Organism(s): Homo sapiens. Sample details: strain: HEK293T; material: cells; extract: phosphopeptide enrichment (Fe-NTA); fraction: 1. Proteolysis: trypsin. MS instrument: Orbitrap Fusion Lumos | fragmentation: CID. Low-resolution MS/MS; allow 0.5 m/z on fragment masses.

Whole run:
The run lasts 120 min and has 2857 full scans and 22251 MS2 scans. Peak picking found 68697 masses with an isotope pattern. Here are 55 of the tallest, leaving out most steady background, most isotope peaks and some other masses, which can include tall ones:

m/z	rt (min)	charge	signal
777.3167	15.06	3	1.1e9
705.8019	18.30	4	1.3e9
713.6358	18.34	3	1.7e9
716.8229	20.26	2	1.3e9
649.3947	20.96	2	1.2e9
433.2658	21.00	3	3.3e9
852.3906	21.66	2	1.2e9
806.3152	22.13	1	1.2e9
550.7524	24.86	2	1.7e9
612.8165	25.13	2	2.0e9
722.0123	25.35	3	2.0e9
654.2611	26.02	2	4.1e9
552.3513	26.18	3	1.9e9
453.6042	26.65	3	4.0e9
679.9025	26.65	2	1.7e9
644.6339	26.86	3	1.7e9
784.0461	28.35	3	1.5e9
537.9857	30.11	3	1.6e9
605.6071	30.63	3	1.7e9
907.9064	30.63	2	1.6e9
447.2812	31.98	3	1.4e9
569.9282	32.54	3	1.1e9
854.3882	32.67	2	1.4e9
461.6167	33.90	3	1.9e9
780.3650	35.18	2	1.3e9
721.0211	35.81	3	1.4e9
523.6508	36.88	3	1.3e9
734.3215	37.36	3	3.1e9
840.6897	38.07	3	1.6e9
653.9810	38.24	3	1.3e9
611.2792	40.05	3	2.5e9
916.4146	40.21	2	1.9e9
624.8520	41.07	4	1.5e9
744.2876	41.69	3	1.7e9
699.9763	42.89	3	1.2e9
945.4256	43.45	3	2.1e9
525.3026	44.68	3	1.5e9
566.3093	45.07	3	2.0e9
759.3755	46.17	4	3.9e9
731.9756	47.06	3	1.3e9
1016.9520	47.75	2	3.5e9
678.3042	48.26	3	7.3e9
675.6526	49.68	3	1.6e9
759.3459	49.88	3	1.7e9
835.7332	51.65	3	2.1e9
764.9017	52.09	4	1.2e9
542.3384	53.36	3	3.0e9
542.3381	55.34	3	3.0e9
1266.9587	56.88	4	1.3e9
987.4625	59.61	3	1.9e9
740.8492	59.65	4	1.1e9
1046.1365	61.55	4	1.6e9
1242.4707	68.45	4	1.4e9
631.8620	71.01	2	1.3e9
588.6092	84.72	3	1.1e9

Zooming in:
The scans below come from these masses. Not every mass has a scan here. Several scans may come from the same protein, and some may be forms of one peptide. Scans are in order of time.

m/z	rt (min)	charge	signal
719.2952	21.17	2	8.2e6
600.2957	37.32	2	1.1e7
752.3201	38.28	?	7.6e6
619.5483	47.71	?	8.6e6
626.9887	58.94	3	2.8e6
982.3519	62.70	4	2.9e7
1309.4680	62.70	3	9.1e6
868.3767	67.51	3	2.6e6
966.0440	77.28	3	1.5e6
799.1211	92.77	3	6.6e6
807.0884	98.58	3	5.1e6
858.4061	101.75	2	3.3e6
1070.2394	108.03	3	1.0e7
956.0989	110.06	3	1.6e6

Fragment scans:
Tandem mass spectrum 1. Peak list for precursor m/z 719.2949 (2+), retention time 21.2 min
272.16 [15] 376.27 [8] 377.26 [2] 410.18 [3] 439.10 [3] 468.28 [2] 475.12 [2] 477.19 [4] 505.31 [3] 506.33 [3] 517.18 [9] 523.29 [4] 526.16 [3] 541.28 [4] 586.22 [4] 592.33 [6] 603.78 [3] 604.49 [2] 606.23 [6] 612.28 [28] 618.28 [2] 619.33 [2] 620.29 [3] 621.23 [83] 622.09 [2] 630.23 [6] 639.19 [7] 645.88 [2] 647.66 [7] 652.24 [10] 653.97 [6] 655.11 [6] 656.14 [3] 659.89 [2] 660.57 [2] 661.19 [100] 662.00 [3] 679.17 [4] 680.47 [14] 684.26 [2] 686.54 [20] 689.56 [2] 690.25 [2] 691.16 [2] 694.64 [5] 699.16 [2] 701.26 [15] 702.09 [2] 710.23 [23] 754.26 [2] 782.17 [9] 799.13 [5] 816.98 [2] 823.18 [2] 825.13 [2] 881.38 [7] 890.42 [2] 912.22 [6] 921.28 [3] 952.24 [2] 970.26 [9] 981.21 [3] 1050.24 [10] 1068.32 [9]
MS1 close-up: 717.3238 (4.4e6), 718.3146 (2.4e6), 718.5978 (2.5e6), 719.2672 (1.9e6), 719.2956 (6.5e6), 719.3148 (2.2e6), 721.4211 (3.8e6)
Top hit: [TMT6plex]-ATDS[Phospho]DLSS[Phospho]PR
P(correct): 90%
Alternatives: [TMT6plex]-ATDS[Phospho]DLS[Phospho]SPR, 5%
Source protein: BUD13 homolog (BUD13, Q9BRD0)
Peak assignments for the leading candidate: {"621.23": "y(5)-H2O", "710.23": "p-H2O++", "701.26": "b(5)-H3PO4", "272.16": "y(2)", "1068.32": "b(8)-H3PO4", "517.18": "b(3)", "639.19": "y(5)", "912.22": "b(6)", "799.13": "b(5)", "541.28": "y(5)-H3PO4", "586.22": "b(4)-H3PO4", "981.21": "b(7)-H2O", "921.28": "y(7)", "526.16": "y(4)", "439.10": "y(3)", "702.09": "b(5)-H3PO4 13C", "823.18": "y(7)-H3PO4"}

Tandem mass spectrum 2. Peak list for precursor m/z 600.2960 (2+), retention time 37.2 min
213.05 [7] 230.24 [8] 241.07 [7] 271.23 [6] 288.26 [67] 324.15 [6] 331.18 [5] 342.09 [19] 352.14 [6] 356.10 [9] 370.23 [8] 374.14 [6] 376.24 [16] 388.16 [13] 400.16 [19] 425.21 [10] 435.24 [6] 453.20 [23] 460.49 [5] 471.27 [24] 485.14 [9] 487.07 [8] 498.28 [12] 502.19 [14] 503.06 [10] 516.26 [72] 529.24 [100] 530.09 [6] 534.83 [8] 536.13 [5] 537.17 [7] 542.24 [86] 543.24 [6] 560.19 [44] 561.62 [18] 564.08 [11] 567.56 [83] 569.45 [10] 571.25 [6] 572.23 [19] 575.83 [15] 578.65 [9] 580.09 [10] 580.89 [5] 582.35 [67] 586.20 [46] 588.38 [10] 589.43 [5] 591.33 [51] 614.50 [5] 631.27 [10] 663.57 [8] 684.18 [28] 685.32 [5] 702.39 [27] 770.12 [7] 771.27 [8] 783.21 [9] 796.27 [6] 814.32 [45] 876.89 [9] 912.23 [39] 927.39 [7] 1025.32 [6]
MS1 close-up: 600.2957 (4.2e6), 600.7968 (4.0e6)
Top hit: [TMT6plex]-TS[Phospho]ADVEIR
P(correct): 98%
Source protein: Helicase SRCAP (SRCAP, Q6ZRS2)
Peak assignments: {"516.26": "y(4)", "288.26": "y(2)", "591.33": "p-H2O++", "586.20": "b(4)-H3PO4", "814.32": "b(6)-H3PO4", "912.23": "b(6)", "684.18": "b(4)", "702.39": "y(6)", "471.27": "b(3)-H3PO4", "400.16": "b(2)-H3PO4 or y(3)-NH3", "498.28": "b(2)", "569.45": "b(3)", "631.27": "y(5)", "783.21": "b(5)", "771.27": "y(7)-H3PO4", "927.39": "b(7)-H3PO4", "435.24": "y(7)++", "1025.32": "b(7)", "271.23": "y(2)-NH3", "331.18": "b(1)"}

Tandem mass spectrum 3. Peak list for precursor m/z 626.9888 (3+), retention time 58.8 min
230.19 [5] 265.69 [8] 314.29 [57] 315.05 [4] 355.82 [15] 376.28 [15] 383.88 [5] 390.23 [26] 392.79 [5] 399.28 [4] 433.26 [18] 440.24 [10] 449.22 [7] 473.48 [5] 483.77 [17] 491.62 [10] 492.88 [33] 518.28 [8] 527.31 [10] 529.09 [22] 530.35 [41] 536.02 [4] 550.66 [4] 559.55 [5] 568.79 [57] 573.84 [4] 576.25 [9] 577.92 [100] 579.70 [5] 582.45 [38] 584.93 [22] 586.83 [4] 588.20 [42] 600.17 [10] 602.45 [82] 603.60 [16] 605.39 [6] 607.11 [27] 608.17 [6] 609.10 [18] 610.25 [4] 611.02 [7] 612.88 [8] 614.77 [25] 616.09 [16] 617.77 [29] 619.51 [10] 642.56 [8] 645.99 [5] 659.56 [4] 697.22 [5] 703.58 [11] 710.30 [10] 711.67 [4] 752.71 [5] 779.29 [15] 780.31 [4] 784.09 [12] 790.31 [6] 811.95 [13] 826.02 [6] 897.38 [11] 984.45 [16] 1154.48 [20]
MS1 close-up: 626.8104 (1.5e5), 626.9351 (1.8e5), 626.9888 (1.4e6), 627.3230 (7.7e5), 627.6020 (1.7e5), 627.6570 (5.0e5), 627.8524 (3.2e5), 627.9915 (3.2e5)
Top hit: [TMT6plex]-HC[Carbamidomethyl]GLSLSST[Phospho]PPGK[TMT6plex]
P(correct): 80%
Alternatives: [TMT6plex]-HC[Carbamidomethyl]GLSLSS[Phospho]TPPGK[TMT6plex], 15%
Source protein: Centromere protein U (CENPU, Q71F23)
Peak assignments for the leading candidate: {"577.92": "b(9)-H3PO4++", "314.29": "y(4)++", "530.35": "y(3)", "492.88": "b(7)++", "617.77": "b(9)-H2O++", "1154.48": "b(9)-H3PO4", "433.26": "y(2)", "483.77": "b(7)-H2O++", "984.45": "b(7)", "376.28": "y(1)", "355.82": "y(5)-H3PO4++", "897.38": "b(6)", "703.58": "b(12)-H3PO4++", "527.31": "b(2)", "710.30": "y(5)-H3PO4", "491.62": "y(7)++", "265.69": "y(3)++", "449.22": "b(6)++", "790.31": "y(5)-H2O", "392.79": "b(5)++", "697.22": "b(4)", "399.28": "y(6)-H3PO4++"}

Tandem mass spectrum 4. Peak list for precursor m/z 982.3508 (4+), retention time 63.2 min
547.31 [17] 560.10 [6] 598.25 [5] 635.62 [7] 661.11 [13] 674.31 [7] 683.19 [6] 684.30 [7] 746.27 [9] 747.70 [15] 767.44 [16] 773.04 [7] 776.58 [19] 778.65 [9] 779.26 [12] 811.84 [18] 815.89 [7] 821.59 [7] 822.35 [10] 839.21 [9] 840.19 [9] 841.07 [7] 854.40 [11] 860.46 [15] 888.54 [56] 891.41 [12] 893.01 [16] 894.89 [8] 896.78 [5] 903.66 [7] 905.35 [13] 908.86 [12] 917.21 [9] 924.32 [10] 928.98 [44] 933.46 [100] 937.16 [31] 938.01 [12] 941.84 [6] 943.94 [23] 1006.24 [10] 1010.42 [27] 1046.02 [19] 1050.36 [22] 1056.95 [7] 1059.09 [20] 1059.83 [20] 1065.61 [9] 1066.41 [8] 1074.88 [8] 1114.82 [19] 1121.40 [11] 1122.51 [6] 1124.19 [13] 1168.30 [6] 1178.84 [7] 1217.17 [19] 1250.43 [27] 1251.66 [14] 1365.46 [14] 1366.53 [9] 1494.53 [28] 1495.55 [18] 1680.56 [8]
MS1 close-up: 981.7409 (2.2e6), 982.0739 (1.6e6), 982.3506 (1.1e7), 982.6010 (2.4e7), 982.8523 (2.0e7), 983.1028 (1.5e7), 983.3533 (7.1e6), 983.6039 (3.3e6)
Top hit: [TMT6plex]-GFINDDDDEDEGEEDEGS[Phospho]DS[Phospho]GDS[Phospho]EDDVGHK[TMT6plex]
P(correct): 90%
Source protein: Transcription elongation factor SPT6 (SUPT6H, Q7KZ85)
Peak assignments: {"888.54": "y(14)-H3PO4++", "937.16": "y(14)++", "1494.53": "b(11)", "1250.43": "b(9)", "1010.42": "y(7)-H2O or y(16)-H3PO4++", "1050.36": "y(16)-H2O++", "1059.83": "y(16)++", "1114.82": "y(17)-H2O++", "1217.17": "y(19)++", "1495.55": "b(11) 13C", "811.84": "y(19)+++", "547.31": "b(3)", "893.01": "y(21)+++", "747.70": "b(11)++", "1365.46": "b(10)", "1124.19": "y(17)++", "908.86": "y(13)++", "891.41": "b(6)", "1121.40": "b(8)", "1680.56": "b(13)", "1074.88": "y(17)-H3PO4++", "684.30": "y(10)++", "1056.95": "y(26)-H3PO4+++", "1122.51": "b(8) 13C", "683.19": "b(10)++", "598.25": "y(8)++"}

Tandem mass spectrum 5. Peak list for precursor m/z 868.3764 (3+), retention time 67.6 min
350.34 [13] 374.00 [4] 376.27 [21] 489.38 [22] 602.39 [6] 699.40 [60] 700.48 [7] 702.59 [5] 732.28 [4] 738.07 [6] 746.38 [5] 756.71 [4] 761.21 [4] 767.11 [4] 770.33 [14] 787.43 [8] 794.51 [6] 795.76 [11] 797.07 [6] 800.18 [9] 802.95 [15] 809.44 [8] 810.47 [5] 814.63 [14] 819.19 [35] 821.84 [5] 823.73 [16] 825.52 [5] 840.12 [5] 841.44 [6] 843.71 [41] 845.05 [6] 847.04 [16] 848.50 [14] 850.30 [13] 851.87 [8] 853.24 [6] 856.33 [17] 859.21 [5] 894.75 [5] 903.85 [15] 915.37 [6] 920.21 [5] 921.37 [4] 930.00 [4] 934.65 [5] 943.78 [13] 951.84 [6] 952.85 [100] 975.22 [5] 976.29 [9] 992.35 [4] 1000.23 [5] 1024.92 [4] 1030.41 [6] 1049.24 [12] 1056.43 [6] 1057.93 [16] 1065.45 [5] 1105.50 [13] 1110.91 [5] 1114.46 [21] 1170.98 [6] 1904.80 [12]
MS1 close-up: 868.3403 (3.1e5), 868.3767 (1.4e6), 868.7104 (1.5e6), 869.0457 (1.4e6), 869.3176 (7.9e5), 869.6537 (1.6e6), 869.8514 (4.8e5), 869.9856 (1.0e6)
Top hit: [TMT6plex]-DEEEDEES[Phospho]DDADDTPILK[TMT6plex]
P(correct): 99%
Source protein: Histone acetyltransferase KAT6A (KAT6A, Q92794)
Peak assignments: {"952.85": "b(14)++", "699.40": "y(4)", "819.19": "a(5)", "489.38": "y(2)", "1114.46": "b(17)++", "376.27": "y(1)", "1057.93": "b(16)++", "903.85": "b(14)-H3PO4++", "814.63": "y(12)++", "1105.50": "b(7) or b(17)-H2O++", "943.78": "b(14)-H2O++", "350.34": "y(4)++", "1049.24": "b(16)-H2O++ or b(16)-NH3++", "1904.80": "b(14)", "795.76": "b(12)-H3PO4++", "976.29": "b(6)", "787.43": "b(11)++", "700.48": "y(4) 13C", "951.84": "y(15)-H3PO4++", "602.39": "y(3)", "853.24": "b(13)-H3PO4++", "1056.43": "y(16)-H2O++", "1030.41": "y(7)", "915.37": "y(6)", "845.05": "b(12)++", "702.59": "b(10)-H3PO4++", "732.28": "b(4)"}

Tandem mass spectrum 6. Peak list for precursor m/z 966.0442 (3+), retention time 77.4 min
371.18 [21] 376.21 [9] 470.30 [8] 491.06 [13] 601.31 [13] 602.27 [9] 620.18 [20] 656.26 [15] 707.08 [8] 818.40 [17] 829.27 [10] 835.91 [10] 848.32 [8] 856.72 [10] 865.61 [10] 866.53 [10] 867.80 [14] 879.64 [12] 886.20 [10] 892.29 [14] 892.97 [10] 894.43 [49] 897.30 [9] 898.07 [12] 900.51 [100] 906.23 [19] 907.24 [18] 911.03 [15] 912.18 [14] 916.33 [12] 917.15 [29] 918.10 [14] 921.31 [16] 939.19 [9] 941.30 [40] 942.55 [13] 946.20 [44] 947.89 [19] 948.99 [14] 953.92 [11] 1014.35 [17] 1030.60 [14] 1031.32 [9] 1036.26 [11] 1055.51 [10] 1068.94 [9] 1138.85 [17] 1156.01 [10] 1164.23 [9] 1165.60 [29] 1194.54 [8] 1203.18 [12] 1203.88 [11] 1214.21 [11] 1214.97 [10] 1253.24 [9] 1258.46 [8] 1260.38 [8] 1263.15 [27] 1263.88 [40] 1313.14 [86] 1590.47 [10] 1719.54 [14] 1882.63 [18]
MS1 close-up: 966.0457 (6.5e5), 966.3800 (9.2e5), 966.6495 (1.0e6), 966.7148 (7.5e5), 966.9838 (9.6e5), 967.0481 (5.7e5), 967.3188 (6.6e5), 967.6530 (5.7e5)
Top hit: [Acetyl]-SDFVESEAEES[Phospho]EEEYNDEGEVVPR
P(correct): 99%
Source protein: Transcription elongation factor SPT6 (SUPT6H, Q7KZ85)
Peak assignments: {"900.51": "y(8)", "1313.14": "b(22)++", "946.20": "y(16)-H3PO4++", "1263.88": "b(21)++ or b(22)-H3PO4++", "371.18": "y(3)", "620.18": "b(5)", "1882.63": "b(15)", "818.40": "b(7)-H2O", "1138.85": "y(19)++", "1014.35": "y(9)", "656.26": "y(6)", "1719.54": "b(14)", "491.06": "b(4)", "1036.26": "b(9)", "1214.21": "b(20)++ or b(21)-H3PO4++", "1203.88": "y(20)++ or y(21)-H3PO4++", "866.53": "y(14)++", "1590.47": "b(13)", "892.97": "b(15)-H3PO4++", "1253.24": "y(21)++", "1031.32": "y(17)++", "1194.54": "y(20)-H2O++", "707.08": "b(6)", "470.30": "y(4)"}

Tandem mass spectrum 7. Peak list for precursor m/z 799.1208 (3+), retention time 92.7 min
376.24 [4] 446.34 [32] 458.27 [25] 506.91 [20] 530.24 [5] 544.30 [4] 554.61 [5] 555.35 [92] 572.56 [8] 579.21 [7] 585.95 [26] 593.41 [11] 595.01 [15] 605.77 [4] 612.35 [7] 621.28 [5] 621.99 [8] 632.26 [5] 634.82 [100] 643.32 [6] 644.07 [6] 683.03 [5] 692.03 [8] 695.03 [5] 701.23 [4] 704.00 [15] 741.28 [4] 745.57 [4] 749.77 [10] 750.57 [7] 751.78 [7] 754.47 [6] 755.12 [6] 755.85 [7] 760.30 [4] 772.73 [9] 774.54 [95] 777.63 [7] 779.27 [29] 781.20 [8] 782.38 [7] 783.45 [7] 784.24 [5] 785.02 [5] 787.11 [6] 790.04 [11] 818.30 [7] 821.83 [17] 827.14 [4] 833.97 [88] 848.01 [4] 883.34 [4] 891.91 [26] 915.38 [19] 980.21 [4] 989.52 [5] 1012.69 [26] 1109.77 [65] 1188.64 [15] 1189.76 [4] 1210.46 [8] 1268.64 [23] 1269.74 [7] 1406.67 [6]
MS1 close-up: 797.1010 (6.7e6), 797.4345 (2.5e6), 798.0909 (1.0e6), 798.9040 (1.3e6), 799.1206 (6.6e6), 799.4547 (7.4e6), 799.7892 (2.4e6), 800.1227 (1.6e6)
Top hit: [TMT6plex]-LLRPLS[Phospho]PVTPPPPNSGSK[TMT6plex]
P(correct): 99%
Source protein: Histone-lysine N-methyltransferase SETD5 (SETD5, Q9C0A6)
Peak assignments: {"634.82": "b(9)-H2O++", "555.35": "y(9)++", "1109.77": "y(9)", "446.34": "b(6)-H3PO4++ or y(2)-NH3", "1012.69": "y(8)", "458.27": "y(7)++", "506.91": "y(8)++", "915.38": "y(7)", "704.00": "y(12)++", "595.01": "b(9)-H3PO4++", "593.41": "b(8)++", "692.03": "b(11)-H3PO4++", "376.24": "y(1)"}

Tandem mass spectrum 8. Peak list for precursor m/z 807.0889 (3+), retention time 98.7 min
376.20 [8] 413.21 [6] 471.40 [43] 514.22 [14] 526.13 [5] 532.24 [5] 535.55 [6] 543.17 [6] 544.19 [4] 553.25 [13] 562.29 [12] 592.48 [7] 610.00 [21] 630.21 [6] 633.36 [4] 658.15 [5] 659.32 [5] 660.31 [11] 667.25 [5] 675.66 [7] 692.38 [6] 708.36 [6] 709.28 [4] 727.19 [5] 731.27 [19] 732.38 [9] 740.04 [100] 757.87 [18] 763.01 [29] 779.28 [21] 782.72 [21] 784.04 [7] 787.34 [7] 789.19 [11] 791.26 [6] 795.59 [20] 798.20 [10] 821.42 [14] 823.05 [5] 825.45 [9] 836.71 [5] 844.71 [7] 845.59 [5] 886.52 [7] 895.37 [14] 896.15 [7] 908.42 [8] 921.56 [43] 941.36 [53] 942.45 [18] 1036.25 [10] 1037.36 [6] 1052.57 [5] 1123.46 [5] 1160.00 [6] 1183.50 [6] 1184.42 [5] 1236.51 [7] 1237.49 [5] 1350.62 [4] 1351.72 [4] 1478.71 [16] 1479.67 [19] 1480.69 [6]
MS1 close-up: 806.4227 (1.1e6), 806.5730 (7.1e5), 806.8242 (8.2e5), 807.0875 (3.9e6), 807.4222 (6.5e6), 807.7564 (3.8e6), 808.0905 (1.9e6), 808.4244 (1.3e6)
Top hit: [TMT6plex]-YSDLLSQSLNQPLTSS[Phospho]K[TMT6plex]
P(correct): 80%
Alternatives: [TMT6plex]-YSDLLSQSLNQPLTS[Phospho]SK[TMT6plex], 15%
Source protein: Helicase SRCAP (SRCAP, Q6ZRS2)
Peak assignments for the leading candidate: {"740.04": "b(11)++", "941.36": "y(6)", "471.40": "y(6)++", "921.56": "y(15)-H3PO4++", "779.28": "b(12)-H2O++", "610.00": "b(9)-H2O++", "731.27": "y(4)", "942.45": "y(6) 13C", "1478.71": "b(11)", "895.37": "b(14)++", "821.42": "b(5)", "553.25": "b(8)-H2O++", "562.29": "b(8)++", "732.38": "y(4) 13C", "908.42": "b(6)", "376.20": "y(1)", "592.48": "y(8)++", "886.52": "b(14)-H2O++", "1236.51": "b(9)", "1183.50": "y(8)", "708.36": "b(4)", "543.17": "y(2)", "630.21": "y(3)", "692.38": "y(10)++", "532.24": "y(3)-H3PO4", "1123.46": "b(8)", "526.13": "y(2)-NH3", "1237.49": "b(9) 13C", "1184.42": "y(8) 13C", "1351.72": "b(10) 13C", "1350.62": "b(10)", "633.36": "y(4)-H3PO4"}

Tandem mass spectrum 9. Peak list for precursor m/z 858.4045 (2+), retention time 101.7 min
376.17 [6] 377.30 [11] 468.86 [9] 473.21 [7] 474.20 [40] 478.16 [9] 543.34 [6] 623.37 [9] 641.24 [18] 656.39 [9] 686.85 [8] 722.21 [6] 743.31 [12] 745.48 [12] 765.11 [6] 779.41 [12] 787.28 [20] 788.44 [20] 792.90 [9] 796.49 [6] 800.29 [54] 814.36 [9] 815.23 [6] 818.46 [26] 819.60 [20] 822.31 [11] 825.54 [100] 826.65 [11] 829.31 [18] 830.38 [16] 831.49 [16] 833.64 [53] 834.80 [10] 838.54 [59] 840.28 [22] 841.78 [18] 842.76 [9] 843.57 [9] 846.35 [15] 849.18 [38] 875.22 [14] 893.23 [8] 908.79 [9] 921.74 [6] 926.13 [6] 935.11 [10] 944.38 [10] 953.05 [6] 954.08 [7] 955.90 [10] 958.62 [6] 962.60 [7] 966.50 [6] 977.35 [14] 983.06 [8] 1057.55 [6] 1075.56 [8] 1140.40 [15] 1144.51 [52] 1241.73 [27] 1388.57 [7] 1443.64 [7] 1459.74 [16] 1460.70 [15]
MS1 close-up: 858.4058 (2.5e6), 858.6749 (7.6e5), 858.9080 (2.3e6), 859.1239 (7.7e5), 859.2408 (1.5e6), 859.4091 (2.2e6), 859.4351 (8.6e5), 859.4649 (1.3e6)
Top hit: [TMT6plex]-FTYFSSLS[Phospho]PMAR
P(correct): 85%
Alternatives: [TMT6plex]-FTYFSS[Phospho]LSPMAR, 10%
Source protein: Uncharacterized protein C1orf198 (C1orf198, Q9H425)
Peak assignments for the leading candidate: {"1144.51": "b(8)-H3PO4", "474.20": "y(4)", "849.18": "p-H2O++", "1241.73": "b(9)-H3PO4 or y(11)-H3PO4", "641.24": "y(5) or b(3)", "1140.40": "y(10)-H3PO4", "875.22": "b(5)", "977.35": "y(9)-H3PO4", "743.31": "y(7)-H3PO4", "377.30": "b(1) or y(3)", "944.38": "b(6)-H2O", "478.16": "b(2)", "656.39": "y(6)-H3PO4", "623.37": "b(3)-H2O", "962.60": "b(6)", "1443.64": "b(11)-H3PO4", "543.34": "y(5)-H3PO4"}

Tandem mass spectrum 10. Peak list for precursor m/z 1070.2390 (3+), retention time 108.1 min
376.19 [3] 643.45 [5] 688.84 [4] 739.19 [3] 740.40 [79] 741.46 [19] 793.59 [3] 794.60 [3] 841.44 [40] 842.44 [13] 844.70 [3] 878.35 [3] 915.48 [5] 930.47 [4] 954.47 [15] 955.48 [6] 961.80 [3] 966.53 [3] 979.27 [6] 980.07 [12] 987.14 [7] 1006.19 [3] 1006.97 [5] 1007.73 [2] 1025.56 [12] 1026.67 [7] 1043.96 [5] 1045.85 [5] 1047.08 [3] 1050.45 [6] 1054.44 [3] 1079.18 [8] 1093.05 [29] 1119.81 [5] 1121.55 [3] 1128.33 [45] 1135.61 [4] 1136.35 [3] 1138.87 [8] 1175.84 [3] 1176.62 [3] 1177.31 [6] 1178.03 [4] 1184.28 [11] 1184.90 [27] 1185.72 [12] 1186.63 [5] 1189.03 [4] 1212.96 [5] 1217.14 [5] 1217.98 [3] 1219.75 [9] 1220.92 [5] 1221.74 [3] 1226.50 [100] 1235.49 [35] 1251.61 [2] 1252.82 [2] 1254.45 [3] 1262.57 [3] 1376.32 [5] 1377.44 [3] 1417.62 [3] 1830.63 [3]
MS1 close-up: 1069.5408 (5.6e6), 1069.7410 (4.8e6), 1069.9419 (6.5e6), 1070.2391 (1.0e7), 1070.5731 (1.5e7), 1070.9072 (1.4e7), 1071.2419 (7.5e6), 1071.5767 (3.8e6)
Top hit: [TMT6plex]-HIELGVTGGGS[Phospho]PENGDGALLAITPPAVK[TMT6plex]
P(correct): 45%
Alternatives: [TMT6plex]-HIELGVT[Phospho]GGGSPENGDGALLAITPPAVK[TMT6plex], 40%
Source protein: Helicase SRCAP (SRCAP, Q6ZRS2)
Peak assignments for the leading candidate: {"1226.50": "b(23)-H2O++ or b(23)-NH3++", "740.40": "y(5)", "1128.33": "b(21)++", "841.44": "y(6)", "1235.49": "b(23)++", "1184.90": "b(22)++", "741.46": "y(5) 13C", "954.47": "y(7)", "842.44": "y(6) 13C", "1025.56": "y(8)", "1219.75": "b(11)-H3PO4", "1138.87": "y(9)", "1079.18": "b(21)-H3PO4++", "987.14": "b(19)-H3PO4++", "1026.67": "y(8) 13C", "955.48": "y(7) 13C", "915.48": "b(16)++", "1220.92": "b(11)-H3PO4 13C", "643.45": "y(4)", "1043.96": "b(20)-H3PO4++", "1135.61": "b(22)-H3PO4++", "930.47": "b(18)-H3PO4++", "878.35": "b(6)", "1121.55": "y(9)-NH3", "376.19": "y(1)"}

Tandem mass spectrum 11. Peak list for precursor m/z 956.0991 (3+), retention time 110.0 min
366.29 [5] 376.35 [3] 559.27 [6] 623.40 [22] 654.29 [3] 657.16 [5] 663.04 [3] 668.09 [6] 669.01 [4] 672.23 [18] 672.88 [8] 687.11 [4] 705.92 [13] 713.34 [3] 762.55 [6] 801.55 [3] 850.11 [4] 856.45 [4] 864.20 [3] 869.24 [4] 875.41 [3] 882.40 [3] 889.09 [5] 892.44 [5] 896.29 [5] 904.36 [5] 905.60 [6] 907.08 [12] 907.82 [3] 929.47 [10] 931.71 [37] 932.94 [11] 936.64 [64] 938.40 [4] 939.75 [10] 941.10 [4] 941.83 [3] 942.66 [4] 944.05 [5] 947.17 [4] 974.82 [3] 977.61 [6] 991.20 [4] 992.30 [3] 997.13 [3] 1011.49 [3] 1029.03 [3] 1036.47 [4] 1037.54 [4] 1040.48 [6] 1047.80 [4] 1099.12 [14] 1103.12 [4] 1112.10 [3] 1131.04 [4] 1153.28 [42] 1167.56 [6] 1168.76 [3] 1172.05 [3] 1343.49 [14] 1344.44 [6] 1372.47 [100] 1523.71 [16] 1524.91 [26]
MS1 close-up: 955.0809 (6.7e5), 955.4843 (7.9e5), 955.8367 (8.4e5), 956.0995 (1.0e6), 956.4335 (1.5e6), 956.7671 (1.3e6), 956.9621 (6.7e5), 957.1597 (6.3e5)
Top hit: [TMT6plex]-FFGNVELMQDLPPASSSC[Carbamidomethyl]PS[Phospho]MSR
P(correct): 45%
Alternatives: [TMT6plex]-FFGNVELMQDLPPASSSC[Carbamidomethyl]PSMS[Phospho]R, 40%; anything else, 15%
Source protein: UPF0688 protein C1orf174 (C1orf174, Q8IYL3)
Peak assignments for the leading candidate: {"623.40": "y(12)-H3PO4++", "672.23": "y(12)++", "1523.71": "b(11)", "1343.49": "y(12)", "705.92": "b(10)++", "907.08": "y(16)-H2O++", "929.47": "b(15)-H2O++", "1344.44": "y(12) 13C", "1167.56": "b(8)", "762.55": "b(11)++", "559.27": "y(5)-H3PO4", "904.36": "y(7)", "657.16": "y(5)", "1036.47": "b(7)", "991.20": "y(8)", "801.55": "y(15)-H3PO4++", "1172.05": "y(21)++", "1168.76": "b(8) 13C"}

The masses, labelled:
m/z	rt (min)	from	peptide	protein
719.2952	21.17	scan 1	[TMT6plex]-ATDS[Phospho]DLSS[Phospho]PR (site uncertain)	BUD13
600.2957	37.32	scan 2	[TMT6plex]-TS[Phospho]ADVEIR	SRCAP
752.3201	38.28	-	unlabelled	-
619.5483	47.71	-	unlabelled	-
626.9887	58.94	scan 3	[TMT6plex]-HC[Carbamidomethyl]GLSLSST[Phospho]PPGK[TMT6plex] (site uncertain)	CENPU
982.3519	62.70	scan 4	[TMT6plex]-GFINDDDDEDEGEEDEGS[Phospho]DS[Phospho]GDS[Phospho]EDDVGHK[TMT6plex]	SUPT6H
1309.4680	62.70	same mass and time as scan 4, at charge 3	[TMT6plex]-GFINDDDDEDEGEEDEGS[Phospho]DS[Phospho]GDS[Phospho]EDDVGHK[TMT6plex]	SUPT6H
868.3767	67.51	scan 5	[TMT6plex]-DEEEDEES[Phospho]DDADDTPILK[TMT6plex]	KAT6A
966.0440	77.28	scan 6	[Acetyl]-SDFVESEAEES[Phospho]EEEYNDEGEVVPR	SUPT6H
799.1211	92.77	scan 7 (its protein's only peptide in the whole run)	[TMT6plex]-LLRPLS[Phospho]PVTPPPPNSGSK[TMT6plex]	SETD5 (rests on one peptide)
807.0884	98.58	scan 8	[TMT6plex]-YSDLLSQSLNQPLTSS[Phospho]K[TMT6plex] (site uncertain)	SRCAP
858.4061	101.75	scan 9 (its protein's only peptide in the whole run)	[TMT6plex]-FTYFSSLS[Phospho]PMAR (site uncertain)	C1orf198 (rests on one peptide)
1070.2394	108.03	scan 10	[TMT6plex]-HIELGVTGGGS[Phospho]PENGDGALLAITPPAVK[TMT6plex] (site uncertain)	SRCAP
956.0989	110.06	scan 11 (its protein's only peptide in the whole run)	[TMT6plex]-FFGNVELMQDLPPASSSC[Carbamidomethyl]PS[Phospho]MSR (site uncertain)	C1orf174 (rests on one peptide)

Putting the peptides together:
- Scans 2, 8 and 10: 3 peptides of Helicase SRCAP (SRCAP, Q6ZRS2). These scans cover residues 243-259, 2724-2731 and 2830-2857 of its 3230 residues.
- Scans 4 and 6: 2 peptides of Transcription elongation factor SPT6 (SUPT6H, Q7KZ85). These scans cover residues 2-25 and 56-85 of its 1726 residues.